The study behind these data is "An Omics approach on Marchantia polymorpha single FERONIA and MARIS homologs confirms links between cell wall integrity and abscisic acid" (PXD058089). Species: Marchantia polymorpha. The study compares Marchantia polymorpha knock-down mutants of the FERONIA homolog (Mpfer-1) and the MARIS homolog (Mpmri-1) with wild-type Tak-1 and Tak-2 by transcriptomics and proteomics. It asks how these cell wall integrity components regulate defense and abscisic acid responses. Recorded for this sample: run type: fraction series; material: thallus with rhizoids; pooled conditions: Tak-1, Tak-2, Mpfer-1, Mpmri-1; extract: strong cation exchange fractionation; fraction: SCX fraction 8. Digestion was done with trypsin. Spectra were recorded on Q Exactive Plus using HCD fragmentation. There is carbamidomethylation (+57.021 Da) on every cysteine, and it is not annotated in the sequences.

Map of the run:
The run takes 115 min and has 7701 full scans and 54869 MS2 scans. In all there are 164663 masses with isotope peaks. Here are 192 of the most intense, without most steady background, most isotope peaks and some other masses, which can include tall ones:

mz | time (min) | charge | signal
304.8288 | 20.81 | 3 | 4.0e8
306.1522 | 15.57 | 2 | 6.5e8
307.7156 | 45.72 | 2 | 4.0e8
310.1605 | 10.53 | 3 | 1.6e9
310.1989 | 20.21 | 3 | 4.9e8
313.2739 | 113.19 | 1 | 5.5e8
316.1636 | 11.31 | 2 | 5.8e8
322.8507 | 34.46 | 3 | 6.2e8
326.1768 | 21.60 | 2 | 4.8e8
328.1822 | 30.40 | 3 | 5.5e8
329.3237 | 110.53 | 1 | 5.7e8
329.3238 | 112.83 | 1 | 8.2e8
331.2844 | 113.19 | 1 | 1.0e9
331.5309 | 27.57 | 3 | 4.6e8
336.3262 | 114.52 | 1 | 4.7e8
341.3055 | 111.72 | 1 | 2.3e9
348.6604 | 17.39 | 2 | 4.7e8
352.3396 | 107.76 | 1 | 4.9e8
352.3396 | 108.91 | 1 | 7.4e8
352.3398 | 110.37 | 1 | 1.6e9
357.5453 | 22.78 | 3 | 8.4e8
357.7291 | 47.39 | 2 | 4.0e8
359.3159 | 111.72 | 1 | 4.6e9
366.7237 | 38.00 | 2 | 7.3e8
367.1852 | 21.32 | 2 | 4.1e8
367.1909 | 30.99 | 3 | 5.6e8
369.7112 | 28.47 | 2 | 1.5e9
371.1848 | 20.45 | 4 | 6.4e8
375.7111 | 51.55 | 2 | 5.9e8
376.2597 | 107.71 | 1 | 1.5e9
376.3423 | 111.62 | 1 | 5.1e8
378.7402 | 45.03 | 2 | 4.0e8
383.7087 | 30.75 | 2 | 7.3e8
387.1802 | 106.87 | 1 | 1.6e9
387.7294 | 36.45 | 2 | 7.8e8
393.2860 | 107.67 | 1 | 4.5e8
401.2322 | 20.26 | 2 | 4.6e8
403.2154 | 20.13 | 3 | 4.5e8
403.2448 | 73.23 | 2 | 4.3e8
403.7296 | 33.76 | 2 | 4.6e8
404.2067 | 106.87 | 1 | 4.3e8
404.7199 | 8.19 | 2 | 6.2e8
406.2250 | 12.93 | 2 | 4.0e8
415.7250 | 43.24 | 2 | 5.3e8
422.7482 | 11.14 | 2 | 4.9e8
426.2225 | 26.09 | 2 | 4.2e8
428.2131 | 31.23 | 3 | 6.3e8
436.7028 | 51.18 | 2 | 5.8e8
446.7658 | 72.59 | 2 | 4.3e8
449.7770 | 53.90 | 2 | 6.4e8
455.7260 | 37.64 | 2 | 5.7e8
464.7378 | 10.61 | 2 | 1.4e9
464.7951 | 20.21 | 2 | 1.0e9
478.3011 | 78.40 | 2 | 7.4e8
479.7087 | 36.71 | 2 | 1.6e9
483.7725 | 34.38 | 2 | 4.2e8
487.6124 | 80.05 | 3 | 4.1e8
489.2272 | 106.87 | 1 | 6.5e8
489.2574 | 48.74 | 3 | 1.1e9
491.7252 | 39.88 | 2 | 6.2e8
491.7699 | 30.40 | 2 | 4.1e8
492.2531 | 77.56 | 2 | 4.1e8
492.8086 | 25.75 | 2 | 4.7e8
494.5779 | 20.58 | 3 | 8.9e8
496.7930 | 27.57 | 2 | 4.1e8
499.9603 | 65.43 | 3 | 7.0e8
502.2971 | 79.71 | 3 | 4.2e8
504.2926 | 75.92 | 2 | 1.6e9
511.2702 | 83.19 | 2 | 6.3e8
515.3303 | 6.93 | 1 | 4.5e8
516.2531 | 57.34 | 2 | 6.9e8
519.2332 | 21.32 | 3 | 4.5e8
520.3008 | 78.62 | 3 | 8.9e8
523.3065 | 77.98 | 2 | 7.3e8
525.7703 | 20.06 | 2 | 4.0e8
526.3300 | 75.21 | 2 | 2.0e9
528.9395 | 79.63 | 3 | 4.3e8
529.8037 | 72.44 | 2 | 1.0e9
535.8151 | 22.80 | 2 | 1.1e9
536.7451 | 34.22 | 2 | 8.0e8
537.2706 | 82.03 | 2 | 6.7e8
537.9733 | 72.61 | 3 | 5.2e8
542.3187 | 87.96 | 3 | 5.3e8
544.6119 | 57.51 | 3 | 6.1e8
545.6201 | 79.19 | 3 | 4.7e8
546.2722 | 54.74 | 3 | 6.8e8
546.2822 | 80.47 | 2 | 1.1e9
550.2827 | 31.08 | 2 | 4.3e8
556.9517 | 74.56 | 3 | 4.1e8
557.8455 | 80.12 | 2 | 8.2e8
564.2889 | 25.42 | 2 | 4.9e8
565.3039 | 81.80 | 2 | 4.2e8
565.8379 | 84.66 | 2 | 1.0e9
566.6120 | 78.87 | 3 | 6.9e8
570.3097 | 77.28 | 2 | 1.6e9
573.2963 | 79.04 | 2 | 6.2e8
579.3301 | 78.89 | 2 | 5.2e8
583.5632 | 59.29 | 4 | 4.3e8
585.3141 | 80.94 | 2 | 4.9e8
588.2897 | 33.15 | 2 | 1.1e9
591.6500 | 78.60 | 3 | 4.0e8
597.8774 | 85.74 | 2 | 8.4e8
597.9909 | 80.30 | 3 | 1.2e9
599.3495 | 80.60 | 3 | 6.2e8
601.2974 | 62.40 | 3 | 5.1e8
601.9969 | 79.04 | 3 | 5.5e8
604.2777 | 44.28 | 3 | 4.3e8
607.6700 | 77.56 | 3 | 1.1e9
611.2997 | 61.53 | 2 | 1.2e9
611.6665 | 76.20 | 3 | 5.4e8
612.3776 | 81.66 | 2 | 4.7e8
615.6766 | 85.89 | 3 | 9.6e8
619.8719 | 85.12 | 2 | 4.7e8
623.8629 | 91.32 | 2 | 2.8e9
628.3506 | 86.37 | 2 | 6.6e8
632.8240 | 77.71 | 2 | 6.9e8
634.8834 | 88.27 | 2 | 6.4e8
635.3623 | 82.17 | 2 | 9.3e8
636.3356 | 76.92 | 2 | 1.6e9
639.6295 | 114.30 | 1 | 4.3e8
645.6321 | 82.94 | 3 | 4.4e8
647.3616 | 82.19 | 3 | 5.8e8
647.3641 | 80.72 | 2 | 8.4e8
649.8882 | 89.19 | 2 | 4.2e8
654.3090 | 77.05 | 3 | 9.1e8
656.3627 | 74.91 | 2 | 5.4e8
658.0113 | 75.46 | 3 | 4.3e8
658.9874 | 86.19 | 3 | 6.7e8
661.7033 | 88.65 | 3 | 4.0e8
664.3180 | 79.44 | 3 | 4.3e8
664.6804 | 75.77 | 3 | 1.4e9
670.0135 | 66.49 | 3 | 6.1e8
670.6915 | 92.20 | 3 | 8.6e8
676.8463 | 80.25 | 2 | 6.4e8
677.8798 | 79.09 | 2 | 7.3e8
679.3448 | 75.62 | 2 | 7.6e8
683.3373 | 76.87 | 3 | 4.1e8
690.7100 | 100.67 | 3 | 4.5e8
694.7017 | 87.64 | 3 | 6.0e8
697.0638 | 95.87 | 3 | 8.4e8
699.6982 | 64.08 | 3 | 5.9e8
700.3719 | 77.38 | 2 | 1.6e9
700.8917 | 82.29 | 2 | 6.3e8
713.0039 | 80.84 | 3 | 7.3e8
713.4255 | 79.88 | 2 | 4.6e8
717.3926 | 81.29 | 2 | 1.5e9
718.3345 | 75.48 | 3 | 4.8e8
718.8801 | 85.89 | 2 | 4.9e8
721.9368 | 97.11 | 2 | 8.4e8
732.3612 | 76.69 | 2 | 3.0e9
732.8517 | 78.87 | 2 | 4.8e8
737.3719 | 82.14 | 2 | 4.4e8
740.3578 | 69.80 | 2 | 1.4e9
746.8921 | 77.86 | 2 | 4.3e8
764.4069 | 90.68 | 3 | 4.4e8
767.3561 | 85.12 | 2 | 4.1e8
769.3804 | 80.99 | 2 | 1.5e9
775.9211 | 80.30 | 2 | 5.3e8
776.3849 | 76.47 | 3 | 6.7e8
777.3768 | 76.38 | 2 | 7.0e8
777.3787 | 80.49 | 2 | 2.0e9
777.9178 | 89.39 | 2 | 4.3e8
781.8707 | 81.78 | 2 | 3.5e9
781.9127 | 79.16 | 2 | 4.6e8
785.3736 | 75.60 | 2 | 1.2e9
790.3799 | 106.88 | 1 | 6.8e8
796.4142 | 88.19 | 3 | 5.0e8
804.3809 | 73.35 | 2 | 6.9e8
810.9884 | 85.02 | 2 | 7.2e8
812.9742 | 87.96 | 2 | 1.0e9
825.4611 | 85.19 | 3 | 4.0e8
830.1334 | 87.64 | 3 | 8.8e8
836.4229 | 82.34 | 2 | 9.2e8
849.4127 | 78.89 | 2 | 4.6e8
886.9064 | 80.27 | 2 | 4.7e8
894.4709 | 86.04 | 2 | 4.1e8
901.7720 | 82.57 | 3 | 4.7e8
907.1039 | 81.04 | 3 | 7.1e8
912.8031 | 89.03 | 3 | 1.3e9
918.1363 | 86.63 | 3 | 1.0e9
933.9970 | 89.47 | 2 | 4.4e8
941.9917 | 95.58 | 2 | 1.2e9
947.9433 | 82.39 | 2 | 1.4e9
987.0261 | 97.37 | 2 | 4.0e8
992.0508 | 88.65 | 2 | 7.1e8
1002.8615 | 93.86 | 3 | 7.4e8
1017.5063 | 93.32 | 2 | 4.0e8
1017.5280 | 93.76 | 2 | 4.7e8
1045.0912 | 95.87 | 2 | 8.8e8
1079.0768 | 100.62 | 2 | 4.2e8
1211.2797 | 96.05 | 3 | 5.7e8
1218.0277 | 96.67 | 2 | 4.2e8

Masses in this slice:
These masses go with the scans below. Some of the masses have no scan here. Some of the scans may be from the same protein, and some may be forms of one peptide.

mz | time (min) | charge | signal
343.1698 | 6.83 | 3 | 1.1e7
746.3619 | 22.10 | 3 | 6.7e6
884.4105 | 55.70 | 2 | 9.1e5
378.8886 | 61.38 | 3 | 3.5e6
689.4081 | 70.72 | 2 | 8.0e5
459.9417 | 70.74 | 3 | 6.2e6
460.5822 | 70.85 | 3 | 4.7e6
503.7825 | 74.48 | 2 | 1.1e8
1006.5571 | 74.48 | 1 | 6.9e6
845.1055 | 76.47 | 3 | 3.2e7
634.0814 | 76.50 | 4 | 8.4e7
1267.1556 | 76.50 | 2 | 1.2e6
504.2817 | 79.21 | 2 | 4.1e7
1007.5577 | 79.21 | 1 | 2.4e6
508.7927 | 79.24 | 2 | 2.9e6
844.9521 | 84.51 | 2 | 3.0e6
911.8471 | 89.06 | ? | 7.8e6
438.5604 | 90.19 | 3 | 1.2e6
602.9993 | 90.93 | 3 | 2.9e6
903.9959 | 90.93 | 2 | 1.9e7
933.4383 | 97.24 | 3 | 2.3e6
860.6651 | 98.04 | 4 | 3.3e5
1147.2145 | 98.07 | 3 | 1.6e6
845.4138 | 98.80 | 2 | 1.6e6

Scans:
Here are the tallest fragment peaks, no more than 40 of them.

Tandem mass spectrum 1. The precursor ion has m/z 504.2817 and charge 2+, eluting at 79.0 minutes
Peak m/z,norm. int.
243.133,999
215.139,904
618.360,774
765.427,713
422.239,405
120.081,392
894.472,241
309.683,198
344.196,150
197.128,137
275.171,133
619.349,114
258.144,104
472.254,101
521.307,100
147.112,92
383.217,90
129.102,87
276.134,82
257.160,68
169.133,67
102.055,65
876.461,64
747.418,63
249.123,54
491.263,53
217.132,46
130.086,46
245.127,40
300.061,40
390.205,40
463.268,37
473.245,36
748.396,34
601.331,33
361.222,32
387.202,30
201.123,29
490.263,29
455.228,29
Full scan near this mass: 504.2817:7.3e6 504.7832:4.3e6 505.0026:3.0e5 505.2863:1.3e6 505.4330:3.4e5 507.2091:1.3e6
Marked peaks:
y1	147.112
y2	275.171
y3	422.239
y4	521.307
y5	618.360
y5²⁺	309.683
y6	765.427
y6²⁺	383.217
y7	894.472
b2	243.133
b3	390.205
y1-H2O	129.102
y1-NH3	130.086
y2-H2O	257.160
y2-NH3	258.144
y5-NH3	601.331
y6-NH3	748.396
y7-H2O	876.461
a2	215.139
int. PV-CO	169.133
int. PV	197.128
int. FP-CO	217.132
int. FP	245.127
int. FQ	276.134
int. FPV	344.196
int. PVFQ	472.254
int. FPVF	491.263
imm(E)	102.055
imm(F)	120.081
Candidate: IEFPVFQK
Estimated probability: 99%
Source protein: Lipoxygenase (AXG93_4776s1140, A0A176VTJ9)

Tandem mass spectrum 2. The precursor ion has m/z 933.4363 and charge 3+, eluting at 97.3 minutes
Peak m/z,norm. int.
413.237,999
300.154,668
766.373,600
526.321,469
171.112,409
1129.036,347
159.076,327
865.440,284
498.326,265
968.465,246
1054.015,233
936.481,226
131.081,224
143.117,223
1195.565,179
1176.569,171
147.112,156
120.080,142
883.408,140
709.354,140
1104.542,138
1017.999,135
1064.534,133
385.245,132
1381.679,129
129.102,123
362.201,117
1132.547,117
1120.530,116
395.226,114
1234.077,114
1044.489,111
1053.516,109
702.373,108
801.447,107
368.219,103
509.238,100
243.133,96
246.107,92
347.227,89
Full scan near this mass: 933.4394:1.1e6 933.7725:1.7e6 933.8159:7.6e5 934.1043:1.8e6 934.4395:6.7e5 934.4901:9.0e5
Marked peaks:
y1	147.112
y3	347.227
y15²⁺	883.408
y17²⁺	968.465
y18²⁺	1017.999
y19²⁺	1053.516
y21²⁺	1132.547
b2	159.076
b3	246.107
y1-H2O	129.102
a2	131.081
y19²⁺ M+1	1054.015
Candidate: SASSDSGTAVAVAECVQHYITAMDSLK
Estimated probability: 90%
Source protein: Vacuolar protein sorting-associated protein 28 homolog (AXG93_4804s1130, A0A176VM22)

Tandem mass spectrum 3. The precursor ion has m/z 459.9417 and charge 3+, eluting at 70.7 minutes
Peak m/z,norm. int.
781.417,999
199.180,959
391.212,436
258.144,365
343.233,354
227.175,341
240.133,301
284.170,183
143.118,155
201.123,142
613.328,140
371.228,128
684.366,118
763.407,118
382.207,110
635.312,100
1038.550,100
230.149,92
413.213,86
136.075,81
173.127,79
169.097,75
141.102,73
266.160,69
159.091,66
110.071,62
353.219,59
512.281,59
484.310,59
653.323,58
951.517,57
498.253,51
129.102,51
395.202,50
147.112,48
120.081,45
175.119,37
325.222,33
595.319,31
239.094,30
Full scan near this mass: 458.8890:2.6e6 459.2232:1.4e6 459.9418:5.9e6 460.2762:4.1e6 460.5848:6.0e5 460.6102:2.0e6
Marked peaks:
y1	147.112
y2	284.170
y3	413.213
y4	512.281
y5	613.328
y6	684.366
y7	781.417
y7²⁺	391.212
y9	951.517
y10	1038.550
b2	227.175
b5	484.310
y1-H2O	129.102
y2-H2O	266.160
y3-H2O	395.202
y5-H2O	595.319
y7-H2O	763.407
y7-H2O²⁺	382.207
a2	199.180
int. PA-CO	141.102
int. PA	169.097
int. IS-CO	173.127
int. IS	201.123
int. ISG-H2O	240.133
int. ISG	258.144
int. IISG	371.228
int. PATVE	498.253
int. PATVEH	635.312
imm(H)	110.071
Candidate: LIISGIPATVEHK
Estimated probability: 99%
Source protein: Vacuolar protein sorting-associated protein 28 homolog (AXG93_4804s1130, A0A176VM22)

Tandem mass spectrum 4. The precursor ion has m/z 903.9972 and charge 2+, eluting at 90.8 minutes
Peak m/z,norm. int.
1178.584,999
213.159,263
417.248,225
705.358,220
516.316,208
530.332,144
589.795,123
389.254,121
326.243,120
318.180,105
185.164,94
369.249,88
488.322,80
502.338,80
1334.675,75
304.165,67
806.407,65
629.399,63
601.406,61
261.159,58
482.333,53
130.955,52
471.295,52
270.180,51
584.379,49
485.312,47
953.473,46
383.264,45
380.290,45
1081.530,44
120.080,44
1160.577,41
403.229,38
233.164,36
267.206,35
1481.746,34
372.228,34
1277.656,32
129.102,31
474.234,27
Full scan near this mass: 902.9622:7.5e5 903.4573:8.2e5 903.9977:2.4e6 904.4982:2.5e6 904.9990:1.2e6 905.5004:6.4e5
Marked peaks:
y6	705.358
y7	806.407
y8	953.473
y10	1081.530
y11	1178.584
y11²⁺	589.795
y12	1277.656
y13	1334.675
y14	1481.746
b2	213.159
b3	326.243
b5	530.332
b6	629.399
y1-H2O	129.102
y11-H2O	1160.577
a2	185.164
a5	502.338
a6	601.406
int. LF-CO	233.164
int. LF	261.159
int. FGV	304.165
int. LFG	318.180
int. VLFG	417.248
int. PGAFT	474.234
imm(F)	120.080
Candidate: IVLFGVPGAFTPTCSIK
Estimated probability: 95%
Source protein: Glutaredoxin-dependent peroxiredoxin (AXG93_221s1030, A0A176VNN0)

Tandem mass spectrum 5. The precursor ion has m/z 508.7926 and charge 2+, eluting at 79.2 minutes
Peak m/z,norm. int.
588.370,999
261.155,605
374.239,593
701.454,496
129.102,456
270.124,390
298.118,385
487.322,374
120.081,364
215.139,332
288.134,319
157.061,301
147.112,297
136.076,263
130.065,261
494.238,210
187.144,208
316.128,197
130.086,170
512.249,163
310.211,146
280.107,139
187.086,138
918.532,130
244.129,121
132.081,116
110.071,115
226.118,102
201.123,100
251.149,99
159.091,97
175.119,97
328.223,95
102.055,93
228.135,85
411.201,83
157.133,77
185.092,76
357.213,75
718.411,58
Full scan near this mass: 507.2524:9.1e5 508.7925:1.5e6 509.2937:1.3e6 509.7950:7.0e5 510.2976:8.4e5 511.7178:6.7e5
Marked peaks:
y1	147.112
y2	261.155
y3	374.239
y4	487.322
y5	588.370
y6	701.454
b2	316.128
y1-H2O	129.102
y1-NH3	130.086
y2-NH3	244.129
y3-NH3	357.213
b2-H2O	298.118
b3-H2O	411.201
b4-H2O	512.249
a1	102.055
a2	288.134
int. IT-CO	187.144
int. IT	215.139
int. LN	228.135
int. ITI-H2O	310.211
int. ITI	328.223
imm(W)	159.091
Candidate: EWITILNK
Estimated probability: 99%
Source protein: Vacuolar protein sorting-associated protein 28 homolog (AXG93_4804s1130, A0A176VM22)

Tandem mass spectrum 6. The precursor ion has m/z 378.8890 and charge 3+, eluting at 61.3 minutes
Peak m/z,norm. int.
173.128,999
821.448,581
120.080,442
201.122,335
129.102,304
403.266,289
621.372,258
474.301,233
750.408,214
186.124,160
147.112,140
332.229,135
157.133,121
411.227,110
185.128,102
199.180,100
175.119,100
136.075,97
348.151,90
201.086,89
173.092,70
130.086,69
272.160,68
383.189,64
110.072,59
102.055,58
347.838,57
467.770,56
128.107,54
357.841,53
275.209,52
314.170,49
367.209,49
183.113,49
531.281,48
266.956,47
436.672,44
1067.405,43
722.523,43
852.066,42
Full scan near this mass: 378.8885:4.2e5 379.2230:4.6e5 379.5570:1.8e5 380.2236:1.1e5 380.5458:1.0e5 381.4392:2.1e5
Marked peaks:
y1	147.112
y2	275.209
y3	332.229
y4	403.266
y5	474.301
y6	621.372
y7	750.408
y8	821.448
y8²⁺	411.227
y9²⁺	467.770
b2	201.122
y1-H2O	129.102
y1-NH3	130.086
b2-H2O	183.113
a2	173.128
int. IA-CO	157.133
int. AE-CO	173.092
int. IA	185.128
int. GK	186.124
int. AE	201.086
int. SIA	272.160
int. IAE	314.170
imm(E)	102.055
imm(F)	120.080
Candidate: LSIAEFAAGKK
Estimated probability: 99%
Source protein: Glutaredoxin-dependent peroxiredoxin (AXG93_221s1030, A0A176VNN0)

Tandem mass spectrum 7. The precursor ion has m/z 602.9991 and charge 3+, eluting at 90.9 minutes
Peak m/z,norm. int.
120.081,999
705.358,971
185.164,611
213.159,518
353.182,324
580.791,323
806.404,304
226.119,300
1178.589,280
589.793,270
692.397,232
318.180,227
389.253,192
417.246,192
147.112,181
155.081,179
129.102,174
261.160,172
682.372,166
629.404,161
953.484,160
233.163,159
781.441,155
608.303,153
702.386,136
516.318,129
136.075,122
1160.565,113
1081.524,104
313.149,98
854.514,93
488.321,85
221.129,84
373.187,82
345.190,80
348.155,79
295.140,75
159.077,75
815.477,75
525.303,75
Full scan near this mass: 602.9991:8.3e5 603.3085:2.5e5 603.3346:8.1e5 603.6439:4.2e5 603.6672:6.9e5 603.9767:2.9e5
Same neutral mass as scan 4, at another charge and at about the same time. Recurring here: scan 4's b2, b6, y6, y7, y8, y10, y11 and y11²⁺.
Marked peaks:
y1	147.112
y5	608.303
y6	705.358
y6²⁺	353.182
y7	806.404
y8	953.484
y10	1081.524
y11	1178.589
y11²⁺	589.793
b2	213.159
b6	629.404
b9	854.514
y1-H2O	129.102
y11-H2O	1160.565
y11-H2O²⁺	580.791
a2	185.164
int. PG	155.081
int. PGA	226.119
int. LF-CO	233.163
int. LF	261.160
int. LFG	318.180
int. PGAF	373.187
int. VLFG	417.246
imm(F)	120.081
Candidate: IVLFGVPGAFTPTCSIK
Estimated probability: 95%
Source protein: Glutaredoxin-dependent peroxiredoxin (AXG93_221s1030, A0A176VNN0)

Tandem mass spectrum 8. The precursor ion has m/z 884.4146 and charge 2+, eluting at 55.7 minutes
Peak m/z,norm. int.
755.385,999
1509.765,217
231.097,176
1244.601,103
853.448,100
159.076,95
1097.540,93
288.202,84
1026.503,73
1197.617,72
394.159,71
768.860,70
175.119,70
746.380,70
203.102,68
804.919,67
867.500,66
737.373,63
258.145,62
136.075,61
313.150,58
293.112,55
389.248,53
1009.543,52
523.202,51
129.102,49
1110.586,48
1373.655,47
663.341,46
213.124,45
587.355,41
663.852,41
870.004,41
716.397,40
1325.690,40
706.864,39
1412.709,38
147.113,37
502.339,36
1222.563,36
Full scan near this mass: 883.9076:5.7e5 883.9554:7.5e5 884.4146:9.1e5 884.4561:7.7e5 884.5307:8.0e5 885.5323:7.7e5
Marked peaks:
y1	147.113
y3	389.248
y4	502.339
y8	1026.503
y9	1097.540
y10	1244.601
y11	1373.655
y12²⁺	768.860
b2	231.097
b3	394.159
b4	523.202
y1-H2O	129.102
a2	203.102
imm(Y)	136.075
Candidate: TEYEFACNSYINKK picked at isotope +1
Estimated probability: 90%
Source protein: Lipoxygenase (AXG93_4776s1140, A0A176VTJ9)

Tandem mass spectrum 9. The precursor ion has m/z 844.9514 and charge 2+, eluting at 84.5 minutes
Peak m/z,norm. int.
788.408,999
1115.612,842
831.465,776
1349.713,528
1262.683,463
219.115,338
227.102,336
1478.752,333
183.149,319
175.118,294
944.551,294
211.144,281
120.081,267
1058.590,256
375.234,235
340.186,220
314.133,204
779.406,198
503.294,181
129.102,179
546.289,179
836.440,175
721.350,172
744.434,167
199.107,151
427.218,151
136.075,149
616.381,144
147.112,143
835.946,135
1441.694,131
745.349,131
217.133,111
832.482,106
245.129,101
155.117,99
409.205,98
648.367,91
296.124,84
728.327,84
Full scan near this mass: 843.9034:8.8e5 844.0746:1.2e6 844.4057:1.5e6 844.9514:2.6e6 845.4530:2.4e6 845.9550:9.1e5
Marked peaks: no assignments
Candidate: unassigned

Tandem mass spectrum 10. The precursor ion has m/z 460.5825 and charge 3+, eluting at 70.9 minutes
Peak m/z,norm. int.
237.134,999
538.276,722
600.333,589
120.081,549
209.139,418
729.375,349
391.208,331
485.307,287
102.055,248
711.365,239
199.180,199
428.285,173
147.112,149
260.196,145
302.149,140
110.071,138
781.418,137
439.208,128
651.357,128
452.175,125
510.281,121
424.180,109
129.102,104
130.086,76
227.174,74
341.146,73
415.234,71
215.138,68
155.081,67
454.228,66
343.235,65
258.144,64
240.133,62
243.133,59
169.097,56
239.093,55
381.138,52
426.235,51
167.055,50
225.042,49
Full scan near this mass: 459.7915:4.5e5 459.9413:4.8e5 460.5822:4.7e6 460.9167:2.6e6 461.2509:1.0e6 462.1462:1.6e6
Marked peaks:
y1	147.112
y2	260.196
y4	428.285
y5	485.307
y6	600.333
y7	729.375
b2	237.134
b4	391.208
b5	538.276
b6	651.357
y1-H2O	129.102
y1-NH3	130.086
y7-H2O	711.365
b8-H2O²⁺	439.208
a2	209.139
a5	510.281
int. PG	155.081
int. PA	169.097
int. LE-CO	215.138
int. LE	243.133
int. PGF	302.149
int. N[Deamidated]GPA	341.146
int. PGFL	415.234
imm(E)	102.055
imm(H)	110.071
imm(F)	120.081
Candidate: HVPGFLEN[Deamidated]GPALK
Estimated probability: 99%
Source protein: Glutaredoxin-dependent peroxiredoxin (AXG93_221s1030, A0A176VNN0)

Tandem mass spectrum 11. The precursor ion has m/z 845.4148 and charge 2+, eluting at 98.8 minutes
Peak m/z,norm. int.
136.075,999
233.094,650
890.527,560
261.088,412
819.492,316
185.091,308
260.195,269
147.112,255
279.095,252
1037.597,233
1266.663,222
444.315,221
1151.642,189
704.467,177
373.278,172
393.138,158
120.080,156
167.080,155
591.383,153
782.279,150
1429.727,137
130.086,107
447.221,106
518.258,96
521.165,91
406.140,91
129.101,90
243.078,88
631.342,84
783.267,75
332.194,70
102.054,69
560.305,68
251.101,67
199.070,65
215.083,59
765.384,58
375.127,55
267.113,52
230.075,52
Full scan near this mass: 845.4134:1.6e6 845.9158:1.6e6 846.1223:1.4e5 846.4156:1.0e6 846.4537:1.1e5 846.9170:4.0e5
Marked peaks:
y1	147.112
y2	260.195
y3	373.278
y4	444.315
y5	591.383
y6	704.467
y7	819.492
y8	890.527
y9	1037.597
y10	1151.642
y11	1266.663
y12	1429.727
b2	261.088
y1-H2O	129.101
y1-NH3	130.086
b2-H2O	243.078
b3-H2O	406.140
b4-H2O	521.165
b6-H2O	782.279
b6-NH3	783.267
a1	102.054
a2	233.094
int. DN	230.075
int. YD-CO	251.101
int. YD	279.095
int. LFA	332.194
int. YDN	393.138
int. FADL	447.221
imm(F)	120.080
imm(Y)	136.075
Candidate: EMYDNFADLFAIIK
Estimated probability: 99%
Source protein: Vacuolar protein sorting-associated protein 28 homolog (AXG93_4804s1130, A0A176VM22)

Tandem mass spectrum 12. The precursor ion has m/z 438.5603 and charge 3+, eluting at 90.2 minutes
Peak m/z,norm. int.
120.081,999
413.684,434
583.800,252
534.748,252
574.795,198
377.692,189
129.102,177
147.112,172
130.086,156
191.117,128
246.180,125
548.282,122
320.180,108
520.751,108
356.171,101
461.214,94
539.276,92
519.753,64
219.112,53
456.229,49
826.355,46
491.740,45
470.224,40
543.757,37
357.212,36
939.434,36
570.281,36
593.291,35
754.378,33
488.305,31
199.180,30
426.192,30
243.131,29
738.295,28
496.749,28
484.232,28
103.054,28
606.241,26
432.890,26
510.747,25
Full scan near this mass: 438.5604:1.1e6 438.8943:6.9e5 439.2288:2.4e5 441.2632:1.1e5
Marked peaks:
y1	147.112
y2	246.180
y4	488.305
y8²⁺	491.740
y9²⁺	548.282
y10²⁺	583.800
b2	219.112
b7	826.355
y1-H2O	129.102
y1-NH3	130.086
y3-H2O	357.212
y6-H2O	738.295
y7-H2O²⁺	426.192
y9-H2O²⁺	539.276
y10-H2O²⁺	574.795
a2	191.117
int. LE	243.131
imm(F)	120.081
Candidate: FALLIDDLEVK plus a calcium ion in place of two protons (+37.947 Da), site not determined
Estimated probability: 90%
Source protein: Glutaredoxin-dependent peroxiredoxin (AXG93_221s1030, A0A176VNN0)

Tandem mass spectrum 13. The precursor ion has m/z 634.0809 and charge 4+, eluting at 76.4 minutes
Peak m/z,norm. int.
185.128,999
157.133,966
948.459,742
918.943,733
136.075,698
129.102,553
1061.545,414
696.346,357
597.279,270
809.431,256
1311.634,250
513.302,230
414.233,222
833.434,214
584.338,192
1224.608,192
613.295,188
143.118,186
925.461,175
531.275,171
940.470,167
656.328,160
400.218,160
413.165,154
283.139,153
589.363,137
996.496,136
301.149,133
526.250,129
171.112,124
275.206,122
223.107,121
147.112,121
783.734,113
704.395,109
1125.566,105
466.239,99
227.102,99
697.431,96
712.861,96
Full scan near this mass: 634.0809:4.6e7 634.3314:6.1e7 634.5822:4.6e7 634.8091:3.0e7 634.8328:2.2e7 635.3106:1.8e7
Marked peaks:
y1	147.112
y2	275.206
y5	589.363
y6	704.395
y7	833.434
y8	948.459
y9	1061.545
y9²⁺	531.275
y10	1224.608
y11	1311.634
y11²⁺	656.328
y12²⁺	712.861
y16²⁺	918.943
y20²⁺	1125.566
y21³⁺	783.734
b2	185.128
b6	584.338
y1-H2O	129.102
a2	157.133
int. AV-CO	143.118
int. AV	171.112
int. PE	227.102
int. GDK	301.149
int. VGDK	400.218
int. PEGE	413.165
int. GDKI	414.233
int. PEGEL	526.250
imm(Y)	136.075
Candidate: IAVGDKIPEGELSYIDEDNSLKK
Estimated probability: 99%
Source protein: Glutaredoxin-dependent peroxiredoxin (AXG93_221s1030, A0A176VNN0)

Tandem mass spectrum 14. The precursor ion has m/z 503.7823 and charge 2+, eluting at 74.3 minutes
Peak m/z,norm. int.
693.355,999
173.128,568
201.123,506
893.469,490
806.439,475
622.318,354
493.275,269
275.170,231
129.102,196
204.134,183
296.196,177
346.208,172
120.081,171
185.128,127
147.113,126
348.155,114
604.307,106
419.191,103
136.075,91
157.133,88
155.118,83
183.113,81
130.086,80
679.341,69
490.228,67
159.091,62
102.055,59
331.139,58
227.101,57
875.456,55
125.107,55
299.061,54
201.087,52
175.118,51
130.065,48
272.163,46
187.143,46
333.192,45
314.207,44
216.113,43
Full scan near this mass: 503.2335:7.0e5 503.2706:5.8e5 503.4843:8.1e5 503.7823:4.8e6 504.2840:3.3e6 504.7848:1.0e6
Against scan 6, the neutral mass is about 128.10 Da lighter. Recurring here: that scan's b2 and y1. Shifted by that mass: scan 6's y3 to 204.134 (y2 here), y4 to 275.170 (y3 here), y5 to 346.208 (y4 here), y6 to 493.275 (y5 here), y7 to 622.318 (y6 here).
Marked peaks:
y1	147.113
y2	204.134
y3	275.170
y4	346.208
y5	493.275
y6	622.318
y7	693.355
y8	806.439
y9	893.469
b2	201.123
b3	314.207
y1-H2O	129.102
y1-NH3	130.086
y6-H2O	604.307
y9-H2O	875.456
b2-H2O	183.113
b3-H2O	296.196
a2	173.128
int. IA-CO	157.133
int. IA	185.128
int. AE	201.087
int. AEF	348.155
int. AEFA	419.191
imm(E)	102.055
imm(F)	120.081
Candidate: LSIAEFAAGK
Estimated probability: 99%
Source protein: Glutaredoxin-dependent peroxiredoxin (AXG93_221s1030, A0A176VNN0)

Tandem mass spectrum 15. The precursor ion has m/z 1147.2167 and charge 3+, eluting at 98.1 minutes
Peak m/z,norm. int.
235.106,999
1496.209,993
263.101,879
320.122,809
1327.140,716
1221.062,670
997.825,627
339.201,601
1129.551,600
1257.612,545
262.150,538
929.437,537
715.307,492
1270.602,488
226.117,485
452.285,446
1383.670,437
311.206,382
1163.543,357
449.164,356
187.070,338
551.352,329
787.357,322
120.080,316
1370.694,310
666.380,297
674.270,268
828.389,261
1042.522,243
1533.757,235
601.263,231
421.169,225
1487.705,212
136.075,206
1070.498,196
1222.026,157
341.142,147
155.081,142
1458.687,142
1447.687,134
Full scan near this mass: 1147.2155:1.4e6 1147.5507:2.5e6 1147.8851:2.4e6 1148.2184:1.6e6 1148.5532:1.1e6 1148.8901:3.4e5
Marked peaks:
y2	262.150
y5	601.263
y6	715.307
y7	828.389
y8	929.437
y9	1042.522
y10	1129.551
y11	1257.612
y12	1370.694
y13	1533.757
y18²⁺	1070.498
y20²⁺	1163.543
y21²⁺	1221.062
y22²⁺	1270.602
y23²⁺	1327.140
y24²⁺	1383.670
y26²⁺	1447.687
b2	263.101
b3	320.122
b4	449.164
b7	674.270
b8	787.357
y27-NH3²⁺	1487.705
a2	235.106
a4	421.169
int. PG	155.081
int. GE	187.070
int. PGA	226.117
int. PGAI	339.201
int. GEPG	341.142
int. PGAIL	452.285
int. PGAILV	551.352
imm(F)	120.080
imm(Y)	136.075
Candidate: DFGEPGAILVDSVNSEEFYIQSLTLNSHDSR
Estimated probability: 99%
Source protein: Lipoxygenase (AXG93_4776s1140, A0A176VTJ9)

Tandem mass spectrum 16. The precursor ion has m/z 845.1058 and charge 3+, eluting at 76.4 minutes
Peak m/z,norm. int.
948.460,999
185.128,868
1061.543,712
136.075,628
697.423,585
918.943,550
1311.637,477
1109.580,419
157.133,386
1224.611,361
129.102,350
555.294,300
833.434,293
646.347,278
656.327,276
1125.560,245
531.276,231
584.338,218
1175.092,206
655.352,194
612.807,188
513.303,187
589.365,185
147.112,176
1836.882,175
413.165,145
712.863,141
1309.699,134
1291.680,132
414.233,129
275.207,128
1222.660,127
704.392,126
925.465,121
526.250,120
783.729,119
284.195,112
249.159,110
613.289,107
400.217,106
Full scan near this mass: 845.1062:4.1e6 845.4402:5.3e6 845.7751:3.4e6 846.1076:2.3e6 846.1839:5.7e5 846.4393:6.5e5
The same neutral mass as scan 13, at another charge and at about the same time. Recurring here: scan 13's y9²⁺, y10, y11, y11²⁺, y12²⁺, y16²⁺, y20²⁺ and y21³⁺.
Marked peaks:
y1	147.112
y2	275.207
y5	589.365
y6	704.392
y7	833.434
y8	948.460
y9	1061.543
y9²⁺	531.276
y10	1224.611
y10²⁺	612.807
y11	1311.637
y11²⁺	656.327
y12²⁺	712.863
y16	1836.882
y16²⁺	918.943
y20²⁺	1125.560
y21²⁺	1175.092
y21³⁺	783.729
b2	185.128
b3	284.195
b6	584.338
b7	697.423
b11	1109.580
b11²⁺	555.294
b12	1222.660
b13	1309.699
b13²⁺	655.352
y1-H2O	129.102
b13-H2O	1291.680
b13-H2O²⁺	646.347
a2	157.133
int. VGDK	400.217
int. PEGE	413.165
int. GDKI	414.233
int. PEGEL	526.250
imm(Y)	136.075
Candidate: IAVGDKIPEGELSYIDEDNSLKK
Estimated probability: 99%
Source protein: Glutaredoxin-dependent peroxiredoxin (AXG93_221s1030, A0A176VNN0)

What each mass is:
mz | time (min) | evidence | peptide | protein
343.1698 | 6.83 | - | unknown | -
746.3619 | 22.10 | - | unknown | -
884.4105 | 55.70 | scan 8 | TEYEFACNSYINKK picked at isotope +1 | Lipoxygenase (A0A176VTJ9)
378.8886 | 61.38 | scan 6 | LSIAEFAAGKK | Glutaredoxin-dependent peroxiredoxin (A0A176VNN0)
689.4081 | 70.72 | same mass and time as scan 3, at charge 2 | LIISGIPATVEHK | Vacuolar protein sorting-associated protein 28 homolog (A0A176VM22)
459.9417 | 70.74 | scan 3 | LIISGIPATVEHK | Vacuolar protein sorting-associated protein 28 homolog (A0A176VM22)
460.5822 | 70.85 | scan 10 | HVPGFLEN[Deamidated]GPALK | Glutaredoxin-dependent peroxiredoxin (A0A176VNN0)
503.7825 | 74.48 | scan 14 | LSIAEFAAGK | Glutaredoxin-dependent peroxiredoxin (A0A176VNN0)
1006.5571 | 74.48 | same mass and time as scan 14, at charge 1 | LSIAEFAAGK | Glutaredoxin-dependent peroxiredoxin (A0A176VNN0)
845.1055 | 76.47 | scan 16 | IAVGDKIPEGELSYIDEDNSLKK | Glutaredoxin-dependent peroxiredoxin (A0A176VNN0)
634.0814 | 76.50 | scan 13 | IAVGDKIPEGELSYIDEDNSLKK | Glutaredoxin-dependent peroxiredoxin (A0A176VNN0)
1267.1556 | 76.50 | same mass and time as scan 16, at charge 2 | IAVGDKIPEGELSYIDEDNSLKK | Glutaredoxin-dependent peroxiredoxin (A0A176VNN0)
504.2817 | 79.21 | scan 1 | IEFPVFQK | Lipoxygenase (A0A176VTJ9)
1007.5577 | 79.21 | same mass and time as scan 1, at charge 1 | IEFPVFQK | Lipoxygenase (A0A176VTJ9)
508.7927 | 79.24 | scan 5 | EWITILNK | Vacuolar protein sorting-associated protein 28 homolog (A0A176VM22)
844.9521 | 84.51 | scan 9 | unknown | -
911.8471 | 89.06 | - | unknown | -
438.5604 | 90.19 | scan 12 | FALLIDDLEVK plus a calcium ion in place of two protons (+37.947 Da), site not determined | Glutaredoxin-dependent peroxiredoxin (A0A176VNN0)
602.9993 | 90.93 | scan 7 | IVLFGVPGAFTPTCSIK | Glutaredoxin-dependent peroxiredoxin (A0A176VNN0)
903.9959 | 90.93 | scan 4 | IVLFGVPGAFTPTCSIK | Glutaredoxin-dependent peroxiredoxin (A0A176VNN0)
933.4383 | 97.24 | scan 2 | SASSDSGTAVAVAECVQHYITAMDSLK | Vacuolar protein sorting-associated protein 28 homolog (A0A176VM22)
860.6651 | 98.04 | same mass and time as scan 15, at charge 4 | DFGEPGAILVDSVNSEEFYIQSLTLNSHDSR | Lipoxygenase (A0A176VTJ9)
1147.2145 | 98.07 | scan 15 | DFGEPGAILVDSVNSEEFYIQSLTLNSHDSR | Lipoxygenase (A0A176VTJ9)
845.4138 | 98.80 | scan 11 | EMYDNFADLFAIIK | Vacuolar protein sorting-associated protein 28 homolog (A0A176VM22)

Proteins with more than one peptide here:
- Scans 1, 8 and 15: 3 peptides of Lipoxygenase (AXG93_4776s1140, A0A176VTJ9). These scans cover residues 121-128 and 176-220 of its 955 residues.
- Scans 2, 3, 5 and 11: 4 peptides of Vacuolar protein sorting-associated protein 28 homolog (AXG93_4804s1130, A0A176VM22). These scans cover residues 71-84, 146-185 and 223-230 of its 265 residues.
- Scans 4, 6, 7, 10, 12, 13, 14 and 16: 6 peptides of Glutaredoxin-dependent peroxiredoxin (AXG93_221s1030, A0A176VNN0). These scans cover residues 29-92 and 156-166 of its 189 residues.